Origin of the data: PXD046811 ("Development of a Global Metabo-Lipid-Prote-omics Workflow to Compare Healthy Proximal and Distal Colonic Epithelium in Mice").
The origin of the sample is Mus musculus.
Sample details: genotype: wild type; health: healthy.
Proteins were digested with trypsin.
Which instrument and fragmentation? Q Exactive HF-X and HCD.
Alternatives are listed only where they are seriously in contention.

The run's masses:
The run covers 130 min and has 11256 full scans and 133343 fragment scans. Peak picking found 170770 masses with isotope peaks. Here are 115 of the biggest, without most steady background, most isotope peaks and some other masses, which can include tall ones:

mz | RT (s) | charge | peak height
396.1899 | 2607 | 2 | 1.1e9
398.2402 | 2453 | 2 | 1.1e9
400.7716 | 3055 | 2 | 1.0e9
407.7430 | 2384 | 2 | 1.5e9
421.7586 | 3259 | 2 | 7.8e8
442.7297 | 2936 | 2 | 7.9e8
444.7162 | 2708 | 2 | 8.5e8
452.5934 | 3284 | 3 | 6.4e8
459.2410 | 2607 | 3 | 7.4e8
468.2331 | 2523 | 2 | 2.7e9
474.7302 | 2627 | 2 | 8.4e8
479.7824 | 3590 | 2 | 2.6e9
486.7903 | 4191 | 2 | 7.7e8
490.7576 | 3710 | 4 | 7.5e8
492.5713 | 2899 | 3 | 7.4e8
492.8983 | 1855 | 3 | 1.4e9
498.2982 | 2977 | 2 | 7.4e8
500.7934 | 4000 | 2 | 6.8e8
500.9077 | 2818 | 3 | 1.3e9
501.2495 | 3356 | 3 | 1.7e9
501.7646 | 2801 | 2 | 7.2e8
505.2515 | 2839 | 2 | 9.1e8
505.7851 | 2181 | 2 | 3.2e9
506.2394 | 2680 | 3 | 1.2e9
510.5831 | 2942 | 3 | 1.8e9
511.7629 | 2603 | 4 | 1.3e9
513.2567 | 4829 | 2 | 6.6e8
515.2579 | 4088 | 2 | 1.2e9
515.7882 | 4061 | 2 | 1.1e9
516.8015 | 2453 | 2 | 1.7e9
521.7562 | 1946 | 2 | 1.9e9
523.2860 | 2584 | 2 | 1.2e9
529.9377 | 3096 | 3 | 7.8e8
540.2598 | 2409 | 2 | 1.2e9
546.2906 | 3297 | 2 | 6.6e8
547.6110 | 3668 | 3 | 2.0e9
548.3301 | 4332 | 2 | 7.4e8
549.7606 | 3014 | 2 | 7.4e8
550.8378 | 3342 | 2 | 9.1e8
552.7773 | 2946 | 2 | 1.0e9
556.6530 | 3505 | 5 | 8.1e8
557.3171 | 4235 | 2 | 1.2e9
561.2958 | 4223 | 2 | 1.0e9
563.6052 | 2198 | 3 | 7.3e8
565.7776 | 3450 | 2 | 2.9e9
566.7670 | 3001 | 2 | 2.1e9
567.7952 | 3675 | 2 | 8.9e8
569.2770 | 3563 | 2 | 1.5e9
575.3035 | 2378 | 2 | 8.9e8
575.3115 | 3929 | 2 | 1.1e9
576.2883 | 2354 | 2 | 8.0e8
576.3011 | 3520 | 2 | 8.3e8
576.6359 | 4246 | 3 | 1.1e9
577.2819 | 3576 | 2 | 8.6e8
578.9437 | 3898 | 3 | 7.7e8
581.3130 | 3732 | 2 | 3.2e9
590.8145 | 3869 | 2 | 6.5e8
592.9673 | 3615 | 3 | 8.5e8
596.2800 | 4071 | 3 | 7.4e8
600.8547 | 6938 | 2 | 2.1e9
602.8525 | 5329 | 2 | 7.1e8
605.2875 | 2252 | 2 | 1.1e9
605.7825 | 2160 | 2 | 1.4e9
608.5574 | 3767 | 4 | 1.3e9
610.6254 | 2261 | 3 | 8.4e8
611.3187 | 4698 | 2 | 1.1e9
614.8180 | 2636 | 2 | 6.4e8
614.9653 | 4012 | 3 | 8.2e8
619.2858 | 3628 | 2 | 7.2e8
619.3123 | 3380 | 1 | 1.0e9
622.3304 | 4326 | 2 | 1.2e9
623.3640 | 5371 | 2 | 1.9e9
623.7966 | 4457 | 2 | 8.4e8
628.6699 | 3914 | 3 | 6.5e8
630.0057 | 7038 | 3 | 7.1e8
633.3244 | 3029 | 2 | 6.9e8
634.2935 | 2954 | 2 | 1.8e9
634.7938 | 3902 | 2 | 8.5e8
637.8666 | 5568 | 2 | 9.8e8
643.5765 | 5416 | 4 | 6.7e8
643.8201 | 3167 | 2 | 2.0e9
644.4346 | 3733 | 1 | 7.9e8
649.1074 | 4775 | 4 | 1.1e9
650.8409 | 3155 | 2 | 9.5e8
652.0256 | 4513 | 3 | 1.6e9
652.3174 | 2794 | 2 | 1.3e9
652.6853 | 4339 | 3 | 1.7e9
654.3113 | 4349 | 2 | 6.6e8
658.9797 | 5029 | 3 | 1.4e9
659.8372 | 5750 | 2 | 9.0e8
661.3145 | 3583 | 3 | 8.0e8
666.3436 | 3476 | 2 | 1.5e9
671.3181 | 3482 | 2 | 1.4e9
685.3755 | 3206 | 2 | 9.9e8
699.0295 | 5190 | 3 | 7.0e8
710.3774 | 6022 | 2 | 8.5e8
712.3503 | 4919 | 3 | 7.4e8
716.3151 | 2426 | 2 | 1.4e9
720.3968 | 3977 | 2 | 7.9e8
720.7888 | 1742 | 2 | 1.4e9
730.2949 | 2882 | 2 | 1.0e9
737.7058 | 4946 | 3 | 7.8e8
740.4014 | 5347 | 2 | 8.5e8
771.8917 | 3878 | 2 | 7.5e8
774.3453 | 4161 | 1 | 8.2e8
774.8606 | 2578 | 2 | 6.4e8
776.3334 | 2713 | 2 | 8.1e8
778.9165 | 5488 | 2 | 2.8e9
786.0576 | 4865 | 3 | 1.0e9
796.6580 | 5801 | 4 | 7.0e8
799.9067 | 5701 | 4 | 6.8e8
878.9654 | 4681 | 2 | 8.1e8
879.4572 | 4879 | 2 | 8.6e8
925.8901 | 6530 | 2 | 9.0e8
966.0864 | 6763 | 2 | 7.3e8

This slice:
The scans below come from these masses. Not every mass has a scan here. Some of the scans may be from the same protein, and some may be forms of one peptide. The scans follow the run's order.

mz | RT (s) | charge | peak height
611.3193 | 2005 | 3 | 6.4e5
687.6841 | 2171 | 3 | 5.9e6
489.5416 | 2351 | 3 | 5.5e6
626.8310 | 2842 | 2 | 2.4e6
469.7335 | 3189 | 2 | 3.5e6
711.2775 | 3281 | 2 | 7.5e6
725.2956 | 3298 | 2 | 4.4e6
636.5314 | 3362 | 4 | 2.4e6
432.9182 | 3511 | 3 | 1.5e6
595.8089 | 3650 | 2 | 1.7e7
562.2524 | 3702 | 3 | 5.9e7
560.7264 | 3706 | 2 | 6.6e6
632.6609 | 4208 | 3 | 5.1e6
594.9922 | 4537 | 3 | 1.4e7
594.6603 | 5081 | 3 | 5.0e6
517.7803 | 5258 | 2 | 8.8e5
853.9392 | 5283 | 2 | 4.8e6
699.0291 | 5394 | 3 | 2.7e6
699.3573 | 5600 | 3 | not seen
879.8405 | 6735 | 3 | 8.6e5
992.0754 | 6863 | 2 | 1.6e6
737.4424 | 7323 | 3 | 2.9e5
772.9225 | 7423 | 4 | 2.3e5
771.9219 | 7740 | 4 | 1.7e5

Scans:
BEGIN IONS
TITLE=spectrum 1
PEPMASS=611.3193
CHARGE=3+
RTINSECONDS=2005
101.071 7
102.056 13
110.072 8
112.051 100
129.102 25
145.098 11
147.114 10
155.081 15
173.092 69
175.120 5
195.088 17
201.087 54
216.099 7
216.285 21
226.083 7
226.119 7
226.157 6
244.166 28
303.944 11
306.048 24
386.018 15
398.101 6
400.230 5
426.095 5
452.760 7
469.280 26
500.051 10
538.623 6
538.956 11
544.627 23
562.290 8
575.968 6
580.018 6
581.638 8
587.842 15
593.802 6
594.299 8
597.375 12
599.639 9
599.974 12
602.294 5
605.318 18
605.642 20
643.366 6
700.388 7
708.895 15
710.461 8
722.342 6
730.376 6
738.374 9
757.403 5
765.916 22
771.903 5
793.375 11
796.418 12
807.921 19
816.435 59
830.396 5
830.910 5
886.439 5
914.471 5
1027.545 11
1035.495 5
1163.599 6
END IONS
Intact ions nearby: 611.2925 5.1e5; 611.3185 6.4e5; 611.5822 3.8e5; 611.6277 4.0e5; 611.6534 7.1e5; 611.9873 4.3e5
Fragment assignments: 147.114 = y1, 244.166 = y2, 469.280 = y4, 597.375 = y5, 710.461 = y6, 587.842 = y10²⁺, 708.895 = y12²⁺, 765.916 = y13²⁺, 816.435 = y14²⁺, 544.627 = y14³⁺, 201.087 = b2, 129.102 = y1-H2O, 226.157 = y2-H2O, 643.366 = y11-NH3²⁺, 700.388 = y12-NH3²⁺, 757.403 = y13-NH3²⁺, 807.921 = y14-NH3²⁺, 173.092 = a2, 605.318 = p-H2O³⁺, 605.642 = p-NH3³⁺, 216.099 = internal TN, 226.119 = internal PQ, 101.071 = imm. Q, 102.056 = imm. E, 110.072 = imm. H
Interpretation: AETNNQHQQALKPQPK [0.99]
From: Golgi membrane protein 1 (Golm1, Q91XA2)

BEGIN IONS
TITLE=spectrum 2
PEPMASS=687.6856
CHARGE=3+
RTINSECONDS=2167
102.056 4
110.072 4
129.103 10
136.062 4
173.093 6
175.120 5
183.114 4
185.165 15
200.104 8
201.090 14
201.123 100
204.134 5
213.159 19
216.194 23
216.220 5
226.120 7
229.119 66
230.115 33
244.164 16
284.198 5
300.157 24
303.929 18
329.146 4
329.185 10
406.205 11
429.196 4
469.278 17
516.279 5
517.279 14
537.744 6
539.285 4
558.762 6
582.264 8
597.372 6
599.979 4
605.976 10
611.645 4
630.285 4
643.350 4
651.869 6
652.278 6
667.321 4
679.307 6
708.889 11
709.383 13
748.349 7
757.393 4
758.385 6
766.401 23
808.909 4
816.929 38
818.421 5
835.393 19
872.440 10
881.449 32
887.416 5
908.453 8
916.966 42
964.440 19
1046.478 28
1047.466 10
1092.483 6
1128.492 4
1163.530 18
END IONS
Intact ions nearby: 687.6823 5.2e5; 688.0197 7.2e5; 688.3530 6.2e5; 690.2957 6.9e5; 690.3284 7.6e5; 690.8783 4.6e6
Against scan 1, this peptide measures about 229.10 Da heavier. Recurring here: scan 1's y2, y4 and y5.
Fragment assignments: 244.164 = y2, 469.278 = y4, 597.372 = y5, 651.869 = y11²⁺, 709.383 = y12²⁺, 766.401 = y13²⁺, 816.929 = y14²⁺, 881.449 = y15²⁺, 916.966 = y16²⁺, 611.645 = y16³⁺, 229.119 = b2, 300.157 = b3, 429.196 = b4, 129.103 = y1-H2O, 643.350 = y11-NH3²⁺, 872.440 = y15-H2O²⁺, 908.453 = y16-NH3²⁺, 201.123 = a2, 200.104 = internal QA, 226.120 = internal PQ, 102.056 = imm. E, 110.072 = imm. H
Interpretation: DLAETNN[Deamidated]QHQQALKPQPK [0.50]; else DLAETN[Deamidated]NQHQQALKPQPK [0.45]
From: Golgi membrane protein 1 (Golm1, Q91XA2)

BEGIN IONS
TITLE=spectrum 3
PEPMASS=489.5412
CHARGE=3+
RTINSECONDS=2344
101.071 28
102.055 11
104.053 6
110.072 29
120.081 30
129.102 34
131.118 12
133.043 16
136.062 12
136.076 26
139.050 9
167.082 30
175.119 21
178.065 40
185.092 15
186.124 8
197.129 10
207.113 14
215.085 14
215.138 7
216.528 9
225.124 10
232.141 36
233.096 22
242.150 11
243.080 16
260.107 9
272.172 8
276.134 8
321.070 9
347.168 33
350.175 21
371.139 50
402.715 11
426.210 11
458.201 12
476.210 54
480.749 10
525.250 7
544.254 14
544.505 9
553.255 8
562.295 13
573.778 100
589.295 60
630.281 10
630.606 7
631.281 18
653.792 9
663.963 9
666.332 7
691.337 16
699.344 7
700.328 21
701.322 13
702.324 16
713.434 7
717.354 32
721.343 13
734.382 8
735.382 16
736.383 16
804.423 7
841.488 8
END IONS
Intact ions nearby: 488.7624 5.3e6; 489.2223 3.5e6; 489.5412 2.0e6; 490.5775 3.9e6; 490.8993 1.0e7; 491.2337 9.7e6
Fragment assignments: 175.119 = y1, 553.255 = y4, 721.343 = y6, 525.250 = y9²⁺, 573.778 = y10²⁺, 653.792 = y11²⁺, 321.070 = b2, 133.043 = a1, 120.081 = imm. F
Interpretation: C[Carbamidomethyl]C[Carbamidomethyl]PGRDPAC[Carbamidomethyl]FAR [0.99]
From: Somatomedin-B and thrombospondin type-1 domain-containing protein (Sbspon, Q3UPR9)

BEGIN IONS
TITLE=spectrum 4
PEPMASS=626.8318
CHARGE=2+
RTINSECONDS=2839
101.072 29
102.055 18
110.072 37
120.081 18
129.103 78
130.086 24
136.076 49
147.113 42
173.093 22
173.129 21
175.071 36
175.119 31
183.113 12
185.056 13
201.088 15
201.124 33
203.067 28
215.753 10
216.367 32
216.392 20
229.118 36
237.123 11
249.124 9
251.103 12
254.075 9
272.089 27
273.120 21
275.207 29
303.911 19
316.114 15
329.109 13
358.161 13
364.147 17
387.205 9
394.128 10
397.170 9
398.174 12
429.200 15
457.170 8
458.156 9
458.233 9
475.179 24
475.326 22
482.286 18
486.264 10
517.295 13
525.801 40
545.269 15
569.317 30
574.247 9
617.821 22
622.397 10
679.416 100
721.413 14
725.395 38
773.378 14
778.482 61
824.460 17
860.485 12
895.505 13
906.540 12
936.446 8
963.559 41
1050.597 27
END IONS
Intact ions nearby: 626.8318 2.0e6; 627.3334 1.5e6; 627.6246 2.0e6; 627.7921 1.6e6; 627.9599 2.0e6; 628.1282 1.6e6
Fragment assignments: 147.113 = y1, 275.207 = y2, 475.326 = y4, 622.397 = y5, 679.416 = y6, 778.482 = y7, 906.540 = y8, 963.559 = y9, 482.286 = y9²⁺, 1050.597 = y10, 525.801 = y10²⁺, 569.317 = y11²⁺, 203.067 = b2, 475.179 = b5, 574.247 = b6, 129.103 = y1-H2O, 130.086 = y1-NH3, 517.295 = y10-NH3²⁺, 185.056 = b2-H2O, 272.089 = b3-H2O, 329.109 = b4-H2O, 457.170 = b5-H2O, 458.156 = b5-NH3, 545.269 = b11-NH3²⁺, 175.071 = a2, 617.821 = p-H2O²⁺, 173.129 = internal SI-CO, 183.113 = internal SI-H2O, 201.124 = internal SI, 273.120 = internal SGQ, 101.072 = imm. Q, 120.081 = imm. F
Interpretation: DSSGQVGFSIKK [0.99]
From: Syntenin-2 (Sdcbp2, Q99JZ0)

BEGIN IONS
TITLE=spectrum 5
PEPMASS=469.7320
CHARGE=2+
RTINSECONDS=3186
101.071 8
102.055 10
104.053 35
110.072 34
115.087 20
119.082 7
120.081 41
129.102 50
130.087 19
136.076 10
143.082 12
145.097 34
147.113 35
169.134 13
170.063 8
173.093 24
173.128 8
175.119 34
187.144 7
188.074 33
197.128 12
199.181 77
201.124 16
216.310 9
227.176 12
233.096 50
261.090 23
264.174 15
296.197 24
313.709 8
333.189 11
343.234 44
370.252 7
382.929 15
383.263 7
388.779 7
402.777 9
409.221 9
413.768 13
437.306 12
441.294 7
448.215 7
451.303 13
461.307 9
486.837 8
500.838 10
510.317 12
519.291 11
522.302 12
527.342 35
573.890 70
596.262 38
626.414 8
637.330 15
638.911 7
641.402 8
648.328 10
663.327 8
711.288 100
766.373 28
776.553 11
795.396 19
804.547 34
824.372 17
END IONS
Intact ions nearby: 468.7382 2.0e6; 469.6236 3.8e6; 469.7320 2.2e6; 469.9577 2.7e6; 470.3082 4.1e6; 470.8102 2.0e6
Fragment assignments: 175.119 = y1, 409.221 = y3, 522.302 = y4, 637.330 = y5, 766.373 = y6, 173.093 = b2, 145.097 = a2, 102.055 = imm. E, 120.081 = imm. F
Interpretation: TAEDLSFR [0.90]
From: Tyrosine-protein kinase FRK (Frk, Q922K9)

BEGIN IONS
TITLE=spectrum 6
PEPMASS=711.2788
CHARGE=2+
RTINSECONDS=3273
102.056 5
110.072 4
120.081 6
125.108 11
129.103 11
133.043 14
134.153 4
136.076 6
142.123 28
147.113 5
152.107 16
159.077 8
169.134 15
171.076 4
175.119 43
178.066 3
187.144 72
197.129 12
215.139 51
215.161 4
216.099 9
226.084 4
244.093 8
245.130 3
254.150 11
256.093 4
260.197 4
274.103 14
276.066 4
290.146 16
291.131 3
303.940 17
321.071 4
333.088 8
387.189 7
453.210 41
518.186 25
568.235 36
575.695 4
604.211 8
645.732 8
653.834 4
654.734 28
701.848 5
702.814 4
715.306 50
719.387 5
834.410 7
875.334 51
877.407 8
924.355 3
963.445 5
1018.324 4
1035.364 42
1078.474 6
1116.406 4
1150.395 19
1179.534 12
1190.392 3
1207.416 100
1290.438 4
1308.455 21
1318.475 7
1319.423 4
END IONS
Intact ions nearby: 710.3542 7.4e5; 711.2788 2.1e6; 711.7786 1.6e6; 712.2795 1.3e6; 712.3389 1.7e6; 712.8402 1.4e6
Fragment assignments: 175.119 = y1, 290.146 = y2, 453.210 = y3, 568.235 = y4, 715.306 = y5, 875.334 = y6, 1035.364 = y7, 518.186 = y7²⁺, 1150.395 = y8, 575.695 = y8²⁺, 1207.416 = y9, 604.211 = y9²⁺, 1308.455 = y10, 654.734 = y10²⁺, 215.139 = b2, 387.189 = b4, 1190.392 = y9-NH3, 645.732 = y10-H2O²⁺, 197.129 = b2-H2O, 254.150 = b3-H2O, 187.144 = a2, 159.077 = internal TG, 256.093 = internal TGD-H2O, 274.103 = internal TGD, 276.066 = internal DC[Carbamidomethyl], 321.071 = internal C[Carbamidomethyl]C[Carbamidomethyl], 333.088 = internal GDC[Carbamidomethyl], 120.081 = imm. F, 133.043 = imm. C(cam), 136.076 = imm. Y
Interpretation: LTGDC[Carbamidomethyl]C[Carbamidomethyl]FDYDR [0.99]
From: Somatomedin-B and thrombospondin type-1 domain-containing protein (Sbspon, Q3UPR9)

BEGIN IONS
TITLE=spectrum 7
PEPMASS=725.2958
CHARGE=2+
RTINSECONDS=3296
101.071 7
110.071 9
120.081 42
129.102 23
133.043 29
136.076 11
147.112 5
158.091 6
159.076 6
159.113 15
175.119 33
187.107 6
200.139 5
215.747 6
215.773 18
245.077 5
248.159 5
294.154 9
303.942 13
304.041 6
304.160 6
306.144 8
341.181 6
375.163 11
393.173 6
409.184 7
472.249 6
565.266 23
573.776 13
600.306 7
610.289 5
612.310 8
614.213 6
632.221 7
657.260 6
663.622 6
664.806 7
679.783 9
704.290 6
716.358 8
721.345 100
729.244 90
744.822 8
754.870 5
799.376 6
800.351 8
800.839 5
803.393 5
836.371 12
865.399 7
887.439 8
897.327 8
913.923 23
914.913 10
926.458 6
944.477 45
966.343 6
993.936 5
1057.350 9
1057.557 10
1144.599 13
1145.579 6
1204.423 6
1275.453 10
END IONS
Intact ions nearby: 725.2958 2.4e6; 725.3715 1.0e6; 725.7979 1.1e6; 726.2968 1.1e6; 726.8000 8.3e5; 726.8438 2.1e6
Compared with scan 3, the neutral mass is about 17.02 Da lighter. Recurring here: scan 3's y1, y6 and y10²⁺. Shifted by that mass: scan 3's b2 to 304.041.
Fragment assignments: 175.119 = y1, 721.345 = y6, 836.371 = y7, 573.776 = y10²⁺, 304.041 = b2, 614.213 = b5, 729.244 = b6, 897.327 = b8, 1057.350 = b9, 1204.423 = b10, 1275.453 = b11, 158.091 = y1-NH3, 565.266 = y10-NH3²⁺, 120.081 = imm. F, 133.043 = imm. C(cam)
Interpretation: C[Pyro-carbamidomethyl]C[Carbamidomethyl]PGRDPAC[Carbamidomethyl]FAR [0.90]
From: Somatomedin-B and thrombospondin type-1 domain-containing protein (Sbspon, Q3UPR9)

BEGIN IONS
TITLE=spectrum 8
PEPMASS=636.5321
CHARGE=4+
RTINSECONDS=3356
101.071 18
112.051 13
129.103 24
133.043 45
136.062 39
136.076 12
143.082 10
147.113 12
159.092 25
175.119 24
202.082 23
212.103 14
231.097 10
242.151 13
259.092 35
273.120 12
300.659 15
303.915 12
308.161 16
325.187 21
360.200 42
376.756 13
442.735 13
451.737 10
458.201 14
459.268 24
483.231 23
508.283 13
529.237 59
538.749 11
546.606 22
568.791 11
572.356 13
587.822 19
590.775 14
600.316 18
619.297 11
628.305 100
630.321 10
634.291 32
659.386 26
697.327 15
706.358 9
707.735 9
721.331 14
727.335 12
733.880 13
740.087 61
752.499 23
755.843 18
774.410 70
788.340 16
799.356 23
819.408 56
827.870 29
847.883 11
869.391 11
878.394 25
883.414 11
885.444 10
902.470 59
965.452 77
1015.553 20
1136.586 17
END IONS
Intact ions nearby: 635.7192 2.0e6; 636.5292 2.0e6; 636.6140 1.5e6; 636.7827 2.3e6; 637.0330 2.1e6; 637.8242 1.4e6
Fragment assignments: 175.119 = y1, 721.331 = y5, 965.452 = y7, 483.231 = y7²⁺, 590.775 = y9²⁺, 634.291 = y10²⁺, 727.335 = y11²⁺, 755.843 = y12²⁺, 799.356 = y13²⁺, 827.870 = y14²⁺, 878.394 = y15²⁺, 458.201 = b4, 529.237 = b5, 628.305 = b6, 788.340 = b7, 538.749 = y8-NH3²⁺, 869.391 = y15-H2O²⁺, 202.082 = internal GSG, 101.071 = imm. Q, 133.043 = imm. C(cam), 159.092 = imm. W
Interpretation: ERGDAVC[Carbamidomethyl]TGSGWSSQPFC[Carbamidomethyl]EEKR [0.99]
From: Complement factor H (Cfh, P06909)
Probable second peptide in the scan: EEIQDSLVGQR (2+, m/z 637.32): 259.092 = b2, 360.200 = y3, 459.268 = y4, 572.356 = y5, 659.386 = y6, 774.410 = y7, 902.470 = y8, 1015.553 = y9

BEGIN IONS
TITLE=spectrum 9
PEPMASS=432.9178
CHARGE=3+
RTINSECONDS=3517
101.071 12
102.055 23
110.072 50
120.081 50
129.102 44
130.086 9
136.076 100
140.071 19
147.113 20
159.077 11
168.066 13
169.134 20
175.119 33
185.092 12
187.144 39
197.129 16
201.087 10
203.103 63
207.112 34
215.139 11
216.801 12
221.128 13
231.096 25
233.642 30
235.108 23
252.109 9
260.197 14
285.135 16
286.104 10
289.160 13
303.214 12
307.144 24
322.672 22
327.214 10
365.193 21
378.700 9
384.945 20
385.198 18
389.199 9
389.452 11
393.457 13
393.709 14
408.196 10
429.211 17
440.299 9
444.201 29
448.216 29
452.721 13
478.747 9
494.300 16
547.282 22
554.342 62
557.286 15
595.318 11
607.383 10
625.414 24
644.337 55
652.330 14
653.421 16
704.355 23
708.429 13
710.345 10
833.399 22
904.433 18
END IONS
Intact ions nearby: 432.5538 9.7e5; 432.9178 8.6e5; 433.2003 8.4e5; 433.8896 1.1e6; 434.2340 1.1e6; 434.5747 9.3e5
Fragment assignments: 175.119 = y1, 448.216 = y4, 547.282 = y5, 644.337 = y6, 322.672 = y6²⁺, 327.214 = b3, 440.299 = b4, 554.342 = b5, 102.055 = imm. E
Interpretation: RGIINVPVGSER [0.99]
From: Golgi membrane protein 1 (Golm1, Q91XA2)
Probable second peptide in the scan: TEYAEFLHC[Carbamidomethyl]K (3+, m/z 433.20): 147.113 = y1, 231.096 = b2, 307.144 = y2, 444.201 = y3, 557.286 = y4, 704.355 = y5, 833.399 = y6, 904.433 = y7

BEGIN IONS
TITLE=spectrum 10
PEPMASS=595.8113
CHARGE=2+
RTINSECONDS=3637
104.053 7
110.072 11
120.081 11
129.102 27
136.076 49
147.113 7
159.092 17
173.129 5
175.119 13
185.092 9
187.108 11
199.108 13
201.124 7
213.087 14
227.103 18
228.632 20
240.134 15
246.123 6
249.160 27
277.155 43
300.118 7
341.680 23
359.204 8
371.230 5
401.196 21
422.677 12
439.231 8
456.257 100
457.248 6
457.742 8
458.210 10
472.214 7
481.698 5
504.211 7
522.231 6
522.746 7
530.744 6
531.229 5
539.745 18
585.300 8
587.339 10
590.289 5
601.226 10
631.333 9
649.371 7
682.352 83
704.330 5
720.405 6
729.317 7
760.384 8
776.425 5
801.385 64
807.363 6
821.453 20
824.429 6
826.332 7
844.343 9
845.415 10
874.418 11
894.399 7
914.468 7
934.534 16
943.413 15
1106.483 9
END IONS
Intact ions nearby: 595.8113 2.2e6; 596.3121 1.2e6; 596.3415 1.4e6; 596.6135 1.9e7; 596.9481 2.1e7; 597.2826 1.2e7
Fragment assignments: 175.119 = y1, 590.289 = y6, 704.330 = y7, 801.385 = y8, 401.196 = y8²⁺, 914.468 = y9, 457.742 = y9²⁺, 277.155 = b2, 249.160 = a2, 136.076 = imm. Y
Interpretation: YLIPNAGDATR [0.99]
From: TBC1 domain family member 23 (Tbc1d23, Q8K0F1)
Probable second peptide in the scan: PDSWDKDVYPEPPSR (3+, m/z 596.61): 213.087 = b2, 300.118 = b3, 359.204 = y3, 456.257 = y4, 585.300 = y5, 601.226 = b5, 682.352 = y6, 729.317 = b6, 844.343 = b7, 845.415 = y7, 943.413 = b8, 1106.483 = b9

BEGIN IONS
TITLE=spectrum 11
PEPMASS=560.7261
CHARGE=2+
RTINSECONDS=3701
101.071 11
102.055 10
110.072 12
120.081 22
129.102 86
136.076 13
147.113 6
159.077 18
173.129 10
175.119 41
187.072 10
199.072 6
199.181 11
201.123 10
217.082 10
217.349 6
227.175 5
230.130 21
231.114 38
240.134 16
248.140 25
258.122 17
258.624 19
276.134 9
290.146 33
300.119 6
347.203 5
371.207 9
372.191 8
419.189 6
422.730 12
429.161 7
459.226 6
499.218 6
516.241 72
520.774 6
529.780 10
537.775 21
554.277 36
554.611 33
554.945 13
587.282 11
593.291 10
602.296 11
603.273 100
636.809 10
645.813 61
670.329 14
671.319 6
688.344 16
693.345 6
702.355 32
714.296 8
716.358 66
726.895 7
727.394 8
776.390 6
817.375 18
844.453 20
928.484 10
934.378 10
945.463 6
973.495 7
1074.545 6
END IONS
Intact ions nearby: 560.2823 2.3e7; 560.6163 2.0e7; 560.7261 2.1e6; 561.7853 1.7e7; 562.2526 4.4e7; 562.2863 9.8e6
Fragment assignments: 147.113 = y1, 714.296 = y5, 934.378 = y7, 187.072 = b2, 129.102 = y1-H2O, 159.077 = a2, 102.055 = imm. E, 120.081 = imm. F, 136.076 = imm. Y
Interpretation: DAGYC[Carbamidomethyl]MEFK [0.90]
From: Somatomedin-B and thrombospondin type-1 domain-containing protein (Sbspon, Q3UPR9)
Probable second peptide in the scan: QFLSETEKLSPEDR (3+, m/z 560.28): 175.119 = y1, 276.134 = b2, 290.146 = y2, 419.189 = y3, 516.241 = y4, 603.273 = y5, 716.358 = y6, 844.453 = y7, 973.495 = y8, 1074.545 = y9

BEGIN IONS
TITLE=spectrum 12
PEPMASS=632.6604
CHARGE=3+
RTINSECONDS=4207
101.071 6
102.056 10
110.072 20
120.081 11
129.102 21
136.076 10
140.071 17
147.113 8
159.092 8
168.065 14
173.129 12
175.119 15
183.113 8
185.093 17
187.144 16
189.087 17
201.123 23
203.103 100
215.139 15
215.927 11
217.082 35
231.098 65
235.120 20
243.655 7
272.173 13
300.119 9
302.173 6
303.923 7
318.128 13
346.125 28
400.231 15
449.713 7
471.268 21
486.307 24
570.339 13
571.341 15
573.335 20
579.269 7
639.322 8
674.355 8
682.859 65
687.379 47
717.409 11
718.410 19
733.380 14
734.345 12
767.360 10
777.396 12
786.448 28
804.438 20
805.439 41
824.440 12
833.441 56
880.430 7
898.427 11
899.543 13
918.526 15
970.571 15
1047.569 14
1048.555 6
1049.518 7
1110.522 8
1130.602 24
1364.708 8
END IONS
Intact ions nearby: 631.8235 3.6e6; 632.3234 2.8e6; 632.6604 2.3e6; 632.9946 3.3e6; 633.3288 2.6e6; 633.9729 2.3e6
Fragment assignments: 175.119 = y1, 486.307 = y4, 243.655 = y4²⁺, 573.335 = y5, 687.379 = y6, 786.448 = y7, 970.571 = y9, 1130.602 = y10, 1364.708 = y12, 682.859 = y12²⁺, 733.380 = y13²⁺, 833.441 = y15²⁺, 231.098 = b2, 318.128 = b3, 1110.522 = b10, 674.355 = y12-NH3²⁺, 824.440 = y15-H2O²⁺, 300.119 = b3-H2O, 203.103 = a2, 173.129 = internal SL-CO, 183.113 = internal SL-H2O, 185.093 = internal SP, 187.144 = internal LT-CO, 201.123 = internal SL, 215.139 = internal LT, 235.120 = internal PH, 302.173 = internal SLT, 579.269 = internal PHC[Carbamidomethyl]AL, 102.056 = imm. E, 110.072 = imm. H
Interpretation: TESLTPHC[Carbamidomethyl]ALVNSPLTR [0.99]
From: Somatomedin-B and thrombospondin type-1 domain-containing protein (Sbspon, Q3UPR9)
Probable second peptide in the scan: SEELSFVAGAPR (2+, m/z 631.82): 217.082 = b2, 272.173 = y2, 346.125 = b3, 400.231 = y4, 471.268 = y5, 570.339 = y6, 717.409 = y7, 804.438 = y8

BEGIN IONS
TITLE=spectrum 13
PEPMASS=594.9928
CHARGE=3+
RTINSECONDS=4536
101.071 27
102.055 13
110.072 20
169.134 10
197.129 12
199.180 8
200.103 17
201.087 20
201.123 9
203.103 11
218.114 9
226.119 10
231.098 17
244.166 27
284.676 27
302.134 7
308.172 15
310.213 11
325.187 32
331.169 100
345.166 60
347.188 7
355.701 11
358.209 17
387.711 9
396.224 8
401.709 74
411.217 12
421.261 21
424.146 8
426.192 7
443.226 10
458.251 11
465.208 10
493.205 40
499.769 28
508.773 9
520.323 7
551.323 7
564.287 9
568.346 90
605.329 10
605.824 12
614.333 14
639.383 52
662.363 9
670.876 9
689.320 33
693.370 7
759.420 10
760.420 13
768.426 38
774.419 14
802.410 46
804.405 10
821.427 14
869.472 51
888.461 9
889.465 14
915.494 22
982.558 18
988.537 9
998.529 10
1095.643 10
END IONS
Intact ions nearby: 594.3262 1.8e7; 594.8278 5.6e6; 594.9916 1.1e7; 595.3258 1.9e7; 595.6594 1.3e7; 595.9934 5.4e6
Fragment assignments: 218.114 = y2, 443.226 = y4, 693.370 = b6, 347.188 = b6²⁺, 821.427 = b7, 411.217 = b7²⁺, 614.333 = b11²⁺, 670.876 = b12²⁺, 200.103 = y2-H2O, 201.087 = y2-NH3, 804.405 = b7-NH3, 605.329 = b11-H2O²⁺, 605.824 = b11-NH3²⁺, 662.363 = b12-NH3²⁺, 774.419 = b14-H2O²⁺, 101.071 = a1, 110.072 = imm. H
Interpretation: QSHILNQVGIHIPQQA [0.90]
From: Golgi membrane protein 1 (Golm1, Q91XA2)

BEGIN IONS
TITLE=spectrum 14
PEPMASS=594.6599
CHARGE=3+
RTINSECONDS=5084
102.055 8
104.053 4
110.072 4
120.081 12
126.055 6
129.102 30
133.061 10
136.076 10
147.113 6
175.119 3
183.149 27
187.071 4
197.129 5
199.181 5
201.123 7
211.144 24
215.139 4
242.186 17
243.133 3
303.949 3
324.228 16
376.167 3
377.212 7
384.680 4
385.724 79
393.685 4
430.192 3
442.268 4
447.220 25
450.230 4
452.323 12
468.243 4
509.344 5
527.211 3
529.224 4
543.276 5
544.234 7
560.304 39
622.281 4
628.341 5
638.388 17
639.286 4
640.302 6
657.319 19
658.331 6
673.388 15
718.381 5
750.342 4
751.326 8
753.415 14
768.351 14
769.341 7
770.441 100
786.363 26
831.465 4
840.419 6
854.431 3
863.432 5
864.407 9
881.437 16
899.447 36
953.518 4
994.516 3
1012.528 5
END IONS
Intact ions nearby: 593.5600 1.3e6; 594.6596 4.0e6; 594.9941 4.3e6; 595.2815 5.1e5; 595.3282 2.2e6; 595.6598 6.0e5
Fragment assignments: 133.061 = y1, 447.220 = y4, 560.304 = y5, 673.388 = y6, 770.441 = y7, 385.724 = y7²⁺, 442.268 = y8²⁺, 243.133 = b2, 657.319 = b6, 786.363 = b7, 393.685 = b7²⁺, 899.447 = b8, 450.230 = b8²⁺, 1012.528 = b9, 430.192 = y4-NH3, 543.276 = y5-NH3, 753.415 = y7-NH3, 377.212 = y7-NH3²⁺, 468.243 = b4-H2O, 768.351 = b7-H2O, 769.341 = b7-NH3, 384.680 = b7-H2O²⁺, 881.437 = b8-H2O, 994.516 = b9-H2O, 102.055 = a1, 215.139 = a2, 183.149 = internal LP-CO, 187.071 = internal GE, 211.144 = internal LP, 242.186 = internal LK, 324.228 = internal LLP, 452.323 = internal PILK, 509.344 = internal PILKG, 638.388 = internal PILKGE
Interpretation: ELKDNGELLPILKGEN [0.99]
From: Glutaredoxin-3 (Glrx3, Q9CQM9)

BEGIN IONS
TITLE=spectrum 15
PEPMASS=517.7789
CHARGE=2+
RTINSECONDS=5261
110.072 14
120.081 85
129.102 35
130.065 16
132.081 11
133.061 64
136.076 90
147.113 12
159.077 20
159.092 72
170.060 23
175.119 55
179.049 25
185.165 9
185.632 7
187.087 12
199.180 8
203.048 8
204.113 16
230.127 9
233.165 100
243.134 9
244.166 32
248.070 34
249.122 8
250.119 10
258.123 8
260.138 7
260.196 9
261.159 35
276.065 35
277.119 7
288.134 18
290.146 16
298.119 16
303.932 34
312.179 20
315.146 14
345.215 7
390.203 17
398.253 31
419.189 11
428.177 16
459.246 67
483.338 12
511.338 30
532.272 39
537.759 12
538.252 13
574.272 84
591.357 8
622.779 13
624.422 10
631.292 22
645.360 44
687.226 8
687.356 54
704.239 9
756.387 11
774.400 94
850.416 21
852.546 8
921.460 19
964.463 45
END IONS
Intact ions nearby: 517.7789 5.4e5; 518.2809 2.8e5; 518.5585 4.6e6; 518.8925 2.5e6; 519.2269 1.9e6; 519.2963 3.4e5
Fragment assignments: 175.119 = y1, 290.146 = y2, 419.189 = y3, 532.272 = y4, 645.360 = y5, 774.400 = y6, 921.460 = y7, 261.159 = b2, 390.203 = b3, 756.387 = y6-H2O, 233.165 = a2, 120.081 = imm. F
Interpretation: LFEILEDR [0.99]
From: E3 ubiquitin-protein ligase Trim36 (Trim36, Q80WG7)
Probable second peptide in the scan: RQILLPFRKPLIVFTPK (4+, m/z 517.33): 147.113 = y1, 244.166 = y2, 345.215 = y3, 398.253 = b3, 511.338 = b4, 624.422 = b5

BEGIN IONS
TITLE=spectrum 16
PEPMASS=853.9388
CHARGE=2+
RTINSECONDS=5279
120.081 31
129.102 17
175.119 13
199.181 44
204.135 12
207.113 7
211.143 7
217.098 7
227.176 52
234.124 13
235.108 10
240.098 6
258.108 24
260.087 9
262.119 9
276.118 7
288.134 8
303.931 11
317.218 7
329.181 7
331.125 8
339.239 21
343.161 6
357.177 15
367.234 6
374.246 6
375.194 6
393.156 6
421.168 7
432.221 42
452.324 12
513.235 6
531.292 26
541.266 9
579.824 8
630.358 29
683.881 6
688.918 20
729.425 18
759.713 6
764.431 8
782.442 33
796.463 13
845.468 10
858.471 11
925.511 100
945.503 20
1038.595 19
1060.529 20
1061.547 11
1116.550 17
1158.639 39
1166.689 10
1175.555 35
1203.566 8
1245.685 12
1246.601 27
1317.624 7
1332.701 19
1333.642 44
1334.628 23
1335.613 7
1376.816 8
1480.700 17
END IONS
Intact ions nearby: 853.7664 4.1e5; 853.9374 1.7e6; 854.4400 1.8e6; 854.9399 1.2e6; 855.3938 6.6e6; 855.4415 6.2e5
Fragment assignments: 175.119 = y1, 432.221 = y4, 531.292 = y5, 630.358 = y6, 729.425 = y7, 858.471 = y8, 945.503 = y9, 1060.529 = y10, 1175.555 = y11, 1246.601 = y12, 1480.700 = y14, 227.176 = b2, 374.246 = b3, 199.181 = a2, 207.113 = internal FS-CO, 217.098 = internal FS-H2O, 235.108 = internal FS, 240.098 = internal GAE-H2O, 258.108 = internal GAE, 357.177 = internal VGAE, 120.081 = imm. F
Interpretation: LLFSADDSEVVVGAER [0.90]
From: Delta-sarcoglycan (Sgcd, P82347)

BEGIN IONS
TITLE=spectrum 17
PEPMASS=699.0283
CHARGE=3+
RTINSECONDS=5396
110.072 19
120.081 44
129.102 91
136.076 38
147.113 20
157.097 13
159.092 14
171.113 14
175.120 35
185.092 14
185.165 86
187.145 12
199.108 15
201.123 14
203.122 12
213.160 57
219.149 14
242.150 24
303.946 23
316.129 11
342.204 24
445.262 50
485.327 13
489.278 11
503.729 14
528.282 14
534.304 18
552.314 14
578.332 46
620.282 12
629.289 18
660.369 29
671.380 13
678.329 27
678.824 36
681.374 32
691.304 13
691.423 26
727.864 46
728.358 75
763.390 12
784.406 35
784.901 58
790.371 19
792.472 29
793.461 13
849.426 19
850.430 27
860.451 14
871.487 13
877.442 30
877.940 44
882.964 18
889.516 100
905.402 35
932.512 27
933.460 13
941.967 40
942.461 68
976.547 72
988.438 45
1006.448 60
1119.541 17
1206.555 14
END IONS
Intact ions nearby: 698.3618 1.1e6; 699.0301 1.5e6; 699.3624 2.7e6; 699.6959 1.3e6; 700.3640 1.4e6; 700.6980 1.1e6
Fragment assignments: 147.113 = y1, 578.332 = y5, 691.423 = y6, 792.472 = y7, 889.516 = y8, 445.262 = y8²⁺, 976.547 = y9, 691.304 = b6, 790.371 = b7, 905.402 = b8, 1006.448 = b9, 503.729 = b9²⁺, 1119.541 = b10, 1206.555 = b11, 129.102 = y1-H2O, 988.438 = b9-H2O, 120.081 = imm. F
Interpretation: KFNGEDVDTISPTLGFNIK [0.99]
From: ADP-ribosylation factor-like protein 2 (Arl2, Q9D0J4)

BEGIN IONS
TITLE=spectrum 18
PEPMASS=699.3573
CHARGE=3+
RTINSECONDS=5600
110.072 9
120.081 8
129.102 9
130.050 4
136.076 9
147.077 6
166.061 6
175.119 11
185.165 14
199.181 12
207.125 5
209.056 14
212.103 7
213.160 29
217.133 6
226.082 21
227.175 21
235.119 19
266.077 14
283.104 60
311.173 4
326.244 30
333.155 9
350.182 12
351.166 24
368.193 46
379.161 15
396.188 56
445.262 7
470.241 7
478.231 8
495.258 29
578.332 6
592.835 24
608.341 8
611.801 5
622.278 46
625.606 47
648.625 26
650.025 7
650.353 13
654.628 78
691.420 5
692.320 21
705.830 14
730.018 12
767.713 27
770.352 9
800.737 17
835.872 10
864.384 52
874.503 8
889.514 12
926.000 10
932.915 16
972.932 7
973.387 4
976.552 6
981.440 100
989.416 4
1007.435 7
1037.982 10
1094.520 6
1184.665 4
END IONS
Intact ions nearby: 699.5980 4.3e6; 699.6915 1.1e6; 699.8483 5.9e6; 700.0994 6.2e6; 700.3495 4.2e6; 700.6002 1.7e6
Fragment assignments: 578.332 = y5, 691.420 = y6, 889.514 = y8, 445.262 = y8²⁺, 976.552 = y9, 396.188 = b7²⁺, 1007.435 = b9, 129.102 = y1-H2O, 989.416 = b9-H2O, 120.081 = imm. F
Interpretation: KFN[Deamidated]GEDVDTISPTLGFNIK [0.45]
From: ADP-ribosylation factor-like protein 2 (Arl2, Q9D0J4), if the peptide is right

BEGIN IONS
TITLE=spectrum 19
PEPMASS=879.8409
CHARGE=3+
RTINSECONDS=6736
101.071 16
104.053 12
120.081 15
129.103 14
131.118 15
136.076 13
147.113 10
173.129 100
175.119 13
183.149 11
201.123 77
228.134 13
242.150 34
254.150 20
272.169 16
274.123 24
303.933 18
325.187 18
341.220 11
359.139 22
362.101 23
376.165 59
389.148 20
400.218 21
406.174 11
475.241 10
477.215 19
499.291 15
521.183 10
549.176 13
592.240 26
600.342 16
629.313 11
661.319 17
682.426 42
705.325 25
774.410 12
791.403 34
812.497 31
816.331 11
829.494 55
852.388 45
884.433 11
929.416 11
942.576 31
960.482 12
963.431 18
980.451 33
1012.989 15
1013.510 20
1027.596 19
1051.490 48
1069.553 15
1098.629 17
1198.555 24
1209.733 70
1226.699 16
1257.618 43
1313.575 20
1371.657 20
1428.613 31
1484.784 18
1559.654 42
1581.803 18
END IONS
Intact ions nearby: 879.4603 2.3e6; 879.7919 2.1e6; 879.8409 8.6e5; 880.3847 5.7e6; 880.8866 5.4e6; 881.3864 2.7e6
Fragment assignments: 175.119 = y1, 812.497 = y8, 1027.596 = y10, 1098.629 = y11, 1226.699 = y12, 242.150 = b2, 600.342 = b11²⁺, 101.071 = imm. Q, 120.081 = imm. F
Interpretation: LQAVDKGLFVQLVQANTPASLVGLR [0.90]
From: Syntenin-2 (Sdcbp2, Q99JZ0)
Probable second peptide in the scan: LC[Carbamidomethyl]DC[Carbamidomethyl]PGLIFPSLLPR (2+, m/z 879.46): 274.123 = b2, 389.148 = b3, 682.426 = y6, 829.494 = y7, 942.576 = y8, 1209.733 = y11

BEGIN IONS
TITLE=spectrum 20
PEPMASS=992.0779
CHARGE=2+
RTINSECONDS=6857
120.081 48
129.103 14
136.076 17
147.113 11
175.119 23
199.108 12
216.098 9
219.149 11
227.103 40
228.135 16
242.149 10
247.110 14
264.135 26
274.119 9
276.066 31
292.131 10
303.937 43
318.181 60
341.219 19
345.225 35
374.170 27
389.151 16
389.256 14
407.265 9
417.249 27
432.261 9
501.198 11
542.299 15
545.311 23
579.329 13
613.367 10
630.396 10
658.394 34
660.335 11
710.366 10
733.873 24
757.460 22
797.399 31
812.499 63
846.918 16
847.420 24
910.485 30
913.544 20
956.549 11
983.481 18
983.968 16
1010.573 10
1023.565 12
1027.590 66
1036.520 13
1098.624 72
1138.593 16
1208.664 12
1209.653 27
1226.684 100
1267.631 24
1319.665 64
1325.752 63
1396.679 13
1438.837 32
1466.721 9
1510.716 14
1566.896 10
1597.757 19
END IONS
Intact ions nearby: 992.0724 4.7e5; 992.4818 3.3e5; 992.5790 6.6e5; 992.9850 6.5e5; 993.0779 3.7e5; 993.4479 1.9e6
Against scan 19, the neutral mass is about 654.36 Da lighter. Shared peaks include that scan's y1, y8, y10, y11 and y12.
Fragment assignments: 175.119 = y1, 345.225 = y3, 812.499 = y8, 913.544 = y9, 1027.590 = y10, 1098.624 = y11, 1226.684 = y12, 1325.752 = y13, 1438.837 = y14, 1566.896 = y15, 318.181 = b3, 417.249 = b4, 545.311 = b5, 658.394 = b6, 757.460 = b7, 956.549 = b9, 1208.664 = y12-H2O, 1209.653 = y12-NH3, 389.256 = a4, 630.396 = a6, 199.108 = internal TP, 216.098 = internal NT, 228.135 = internal VQ, 242.149 = internal QL, 341.219 = internal VQL, 120.081 = imm. F
Interpretation: GLFVQLVQANTPASLVGLR [0.99]
From: Syntenin-2 (Sdcbp2, Q99JZ0)

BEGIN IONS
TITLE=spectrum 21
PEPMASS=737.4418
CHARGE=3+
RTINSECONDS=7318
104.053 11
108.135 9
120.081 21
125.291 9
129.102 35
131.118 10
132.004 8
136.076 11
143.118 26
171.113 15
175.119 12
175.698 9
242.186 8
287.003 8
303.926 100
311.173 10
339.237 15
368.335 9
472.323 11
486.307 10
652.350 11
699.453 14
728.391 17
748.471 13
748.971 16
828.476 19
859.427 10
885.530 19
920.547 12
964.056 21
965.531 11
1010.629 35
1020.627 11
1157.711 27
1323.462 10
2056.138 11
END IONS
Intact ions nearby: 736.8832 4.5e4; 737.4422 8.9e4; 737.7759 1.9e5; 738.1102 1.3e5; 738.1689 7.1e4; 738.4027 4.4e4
Fragment assignments: 175.119 = y1, 472.323 = y4, 699.453 = y6, 1010.629 = y9, 1157.711 = y10, 748.471 = y13²⁺, 828.476 = y14²⁺, 920.547 = y16²⁺, 964.056 = y17²⁺, 171.113 = b2, 143.118 = a2, 339.237 = internal PLK, 486.307 = internal PLKF, 120.081 = imm. F, 748.971 = y13²⁺ iso1
Interpretation: GLISALC[Carbamidomethyl]PLKFPTLQVLALR [0.99]
From: Monocyte differentiation antigen CD14 (Cd14, P10810)

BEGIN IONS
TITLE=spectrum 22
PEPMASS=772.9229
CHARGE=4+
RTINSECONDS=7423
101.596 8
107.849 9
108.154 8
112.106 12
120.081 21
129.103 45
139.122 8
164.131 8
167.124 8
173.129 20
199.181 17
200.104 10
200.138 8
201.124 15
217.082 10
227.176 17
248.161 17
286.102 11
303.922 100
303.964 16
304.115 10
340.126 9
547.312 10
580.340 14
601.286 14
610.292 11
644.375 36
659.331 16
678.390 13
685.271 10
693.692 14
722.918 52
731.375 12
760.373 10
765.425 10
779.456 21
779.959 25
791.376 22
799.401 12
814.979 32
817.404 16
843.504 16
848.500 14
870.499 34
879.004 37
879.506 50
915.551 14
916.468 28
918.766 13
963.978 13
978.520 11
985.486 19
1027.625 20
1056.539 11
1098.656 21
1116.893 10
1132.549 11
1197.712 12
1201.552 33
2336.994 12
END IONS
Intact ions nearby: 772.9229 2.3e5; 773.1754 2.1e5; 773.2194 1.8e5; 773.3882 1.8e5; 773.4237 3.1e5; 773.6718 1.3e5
Fragment assignments: 644.375 = y6, 843.504 = y8, 1027.625 = y10, 1098.656 = y11, 1197.712 = y12, 722.918 = y14²⁺, 779.456 = y15²⁺, 814.979 = y16²⁺, 879.004 = y17²⁺, 659.331 = b5, 817.404 = b7, 916.468 = b8, 1132.549 = b10, 610.292 = b11²⁺, 129.103 = y1-H2O, 870.499 = y17-NH3²⁺, 799.401 = b7-H2O, 985.486 = b9-H2O, 1201.552 = b11-H2O, 601.286 = b11-H2O²⁺, 173.129 = internal LS-CO, 200.104 = internal QA, 200.138 = internal AK, 201.124 = internal LS, 217.082 = internal SE, 286.102 = internal SES-H2O, 304.115 = internal SES, 120.081 = imm. F, 779.959 = y15²⁺ iso1, 879.506 = y17²⁺ iso1
Interpretation: FFNHLSAVSESIQALGW[Trp->Kynurenin]VALAAKPGPFVK [0.85]
From: Adenylyl cyclase-associated protein 1 (Cap1, P40124)

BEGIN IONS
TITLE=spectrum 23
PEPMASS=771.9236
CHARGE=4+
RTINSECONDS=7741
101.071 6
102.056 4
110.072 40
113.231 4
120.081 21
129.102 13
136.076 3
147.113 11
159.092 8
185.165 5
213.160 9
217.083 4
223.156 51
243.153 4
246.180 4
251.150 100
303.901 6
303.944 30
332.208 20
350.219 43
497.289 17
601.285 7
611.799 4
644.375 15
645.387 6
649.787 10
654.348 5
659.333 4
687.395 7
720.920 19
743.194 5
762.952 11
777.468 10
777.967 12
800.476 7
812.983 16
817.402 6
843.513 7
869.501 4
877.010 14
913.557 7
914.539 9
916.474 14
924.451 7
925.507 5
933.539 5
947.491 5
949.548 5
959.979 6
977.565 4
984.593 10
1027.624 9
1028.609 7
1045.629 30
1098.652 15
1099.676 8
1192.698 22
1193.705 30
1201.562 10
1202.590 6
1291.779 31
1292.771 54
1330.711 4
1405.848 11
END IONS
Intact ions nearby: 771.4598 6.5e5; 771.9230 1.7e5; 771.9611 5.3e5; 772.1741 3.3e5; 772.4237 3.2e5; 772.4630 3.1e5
Compared with scan 22, the neutral mass is about 4.00 Da lighter. Recurring here: that scan's b5, b7, b8, y6, y8, y10 and y11. Moved by the same mass, divided by the ion's charge: that scan's y14²⁺ to 720.920, y15²⁺ to 777.468, y16²⁺ to 812.983, y17²⁺ to 877.010.
Fragment assignments: 147.113 = y1, 246.180 = y2, 644.375 = y6, 843.513 = y8, 914.539 = y9, 1027.624 = y10, 1098.652 = y11, 720.920 = y14²⁺, 777.468 = y15²⁺, 812.983 = y16²⁺, 877.010 = y17²⁺, 933.539 = y18²⁺, 659.333 = b5, 817.402 = b7, 916.474 = b8, 129.102 = y1-H2O, 1201.562 = b11-H2O, 601.285 = b11-H2O²⁺, 101.071 = imm. Q, 102.056 = imm. E, 110.072 = imm. H, 120.081 = imm. F, 159.092 = imm. W, 777.967 = y15²⁺ iso1
Interpretation: FFNHLSAVSESIQALGWVALAAKPGPFVK [0.99]
From: Adenylyl cyclase-associated protein 1 (Cap1, P40124)
Probable second peptide in the scan: HLVFPLLEFLSVK (2+, m/z 771.46): 251.150 = b2, 350.219 = b3, 497.289 = b4, 949.548 = b8, 1045.629 = y9, 1192.698 = y10

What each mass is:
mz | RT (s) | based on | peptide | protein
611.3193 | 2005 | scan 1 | AETNNQHQQALKPQPK | Golm1
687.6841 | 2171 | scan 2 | DLAETNN[Deamidated]QHQQALKPQPK (site uncertain) | Golm1
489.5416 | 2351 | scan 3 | C[Carbamidomethyl]C[Carbamidomethyl]PGRDPAC[Carbamidomethyl]FAR | Sbspon
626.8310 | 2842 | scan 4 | DSSGQVGFSIKK | Sdcbp2
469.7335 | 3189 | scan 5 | TAEDLSFR | Frk
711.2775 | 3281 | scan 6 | LTGDC[Carbamidomethyl]C[Carbamidomethyl]FDYDR | Sbspon
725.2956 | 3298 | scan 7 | C[Pyro-carbamidomethyl]C[Carbamidomethyl]PGRDPAC[Carbamidomethyl]FAR | Sbspon
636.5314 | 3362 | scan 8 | ERGDAVC[Carbamidomethyl]TGSGWSSQPFC[Carbamidomethyl]EEKR | Cfh
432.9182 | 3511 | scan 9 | RGIINVPVGSER | Golm1
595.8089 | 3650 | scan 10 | YLIPNAGDATR | Tbc1d23
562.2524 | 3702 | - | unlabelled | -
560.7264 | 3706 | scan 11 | DAGYC[Carbamidomethyl]MEFK | Sbspon
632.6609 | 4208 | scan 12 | TESLTPHC[Carbamidomethyl]ALVNSPLTR | Sbspon
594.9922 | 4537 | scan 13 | QSHILNQVGIHIPQQA | Golm1
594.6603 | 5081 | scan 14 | ELKDNGELLPILKGEN | Glrx3
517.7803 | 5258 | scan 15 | LFEILEDR | Trim36
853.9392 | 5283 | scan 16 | LLFSADDSEVVVGAER | Sgcd
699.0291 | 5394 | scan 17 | KFNGEDVDTISPTLGFNIK | Arl2
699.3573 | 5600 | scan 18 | KFN[Deamidated]GEDVDTISPTLGFNIK (only a guess) | Arl2, if the peptide is right
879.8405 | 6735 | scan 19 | LQAVDKGLFVQLVQANTPASLVGLR | Sdcbp2
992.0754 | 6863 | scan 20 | GLFVQLVQANTPASLVGLR | Sdcbp2
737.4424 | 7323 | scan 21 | GLISALC[Carbamidomethyl]PLKFPTLQVLALR | Cd14
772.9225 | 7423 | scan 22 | FFNHLSAVSESIQALGW[Trp->Kynurenin]VALAAKPGPFVK | Cap1
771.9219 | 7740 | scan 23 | FFNHLSAVSESIQALGWVALAAKPGPFVK | Cap1

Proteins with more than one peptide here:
- Scans 1, 2, 9 and 13: 4 peptides of Golgi membrane protein 1 (Golm1, Q91XA2). These scans cover residues 189-206 and 366-393 of its 393 residues.
- Scans 3, 6, 7, 11 and 12: 4 peptides of Somatomedin-B and thrombospondin type-1 domain-containing protein (Sbspon, Q3UPR9). These scans cover residues 28-39, 58-68 and 165-190 of its 264 residues.
- Scans 4, 19 and 20: 3 peptides of Syntenin-2 (Sdcbp2, Q99JZ0). These scans cover residues 123-147 and 198-209 of its 292 residues.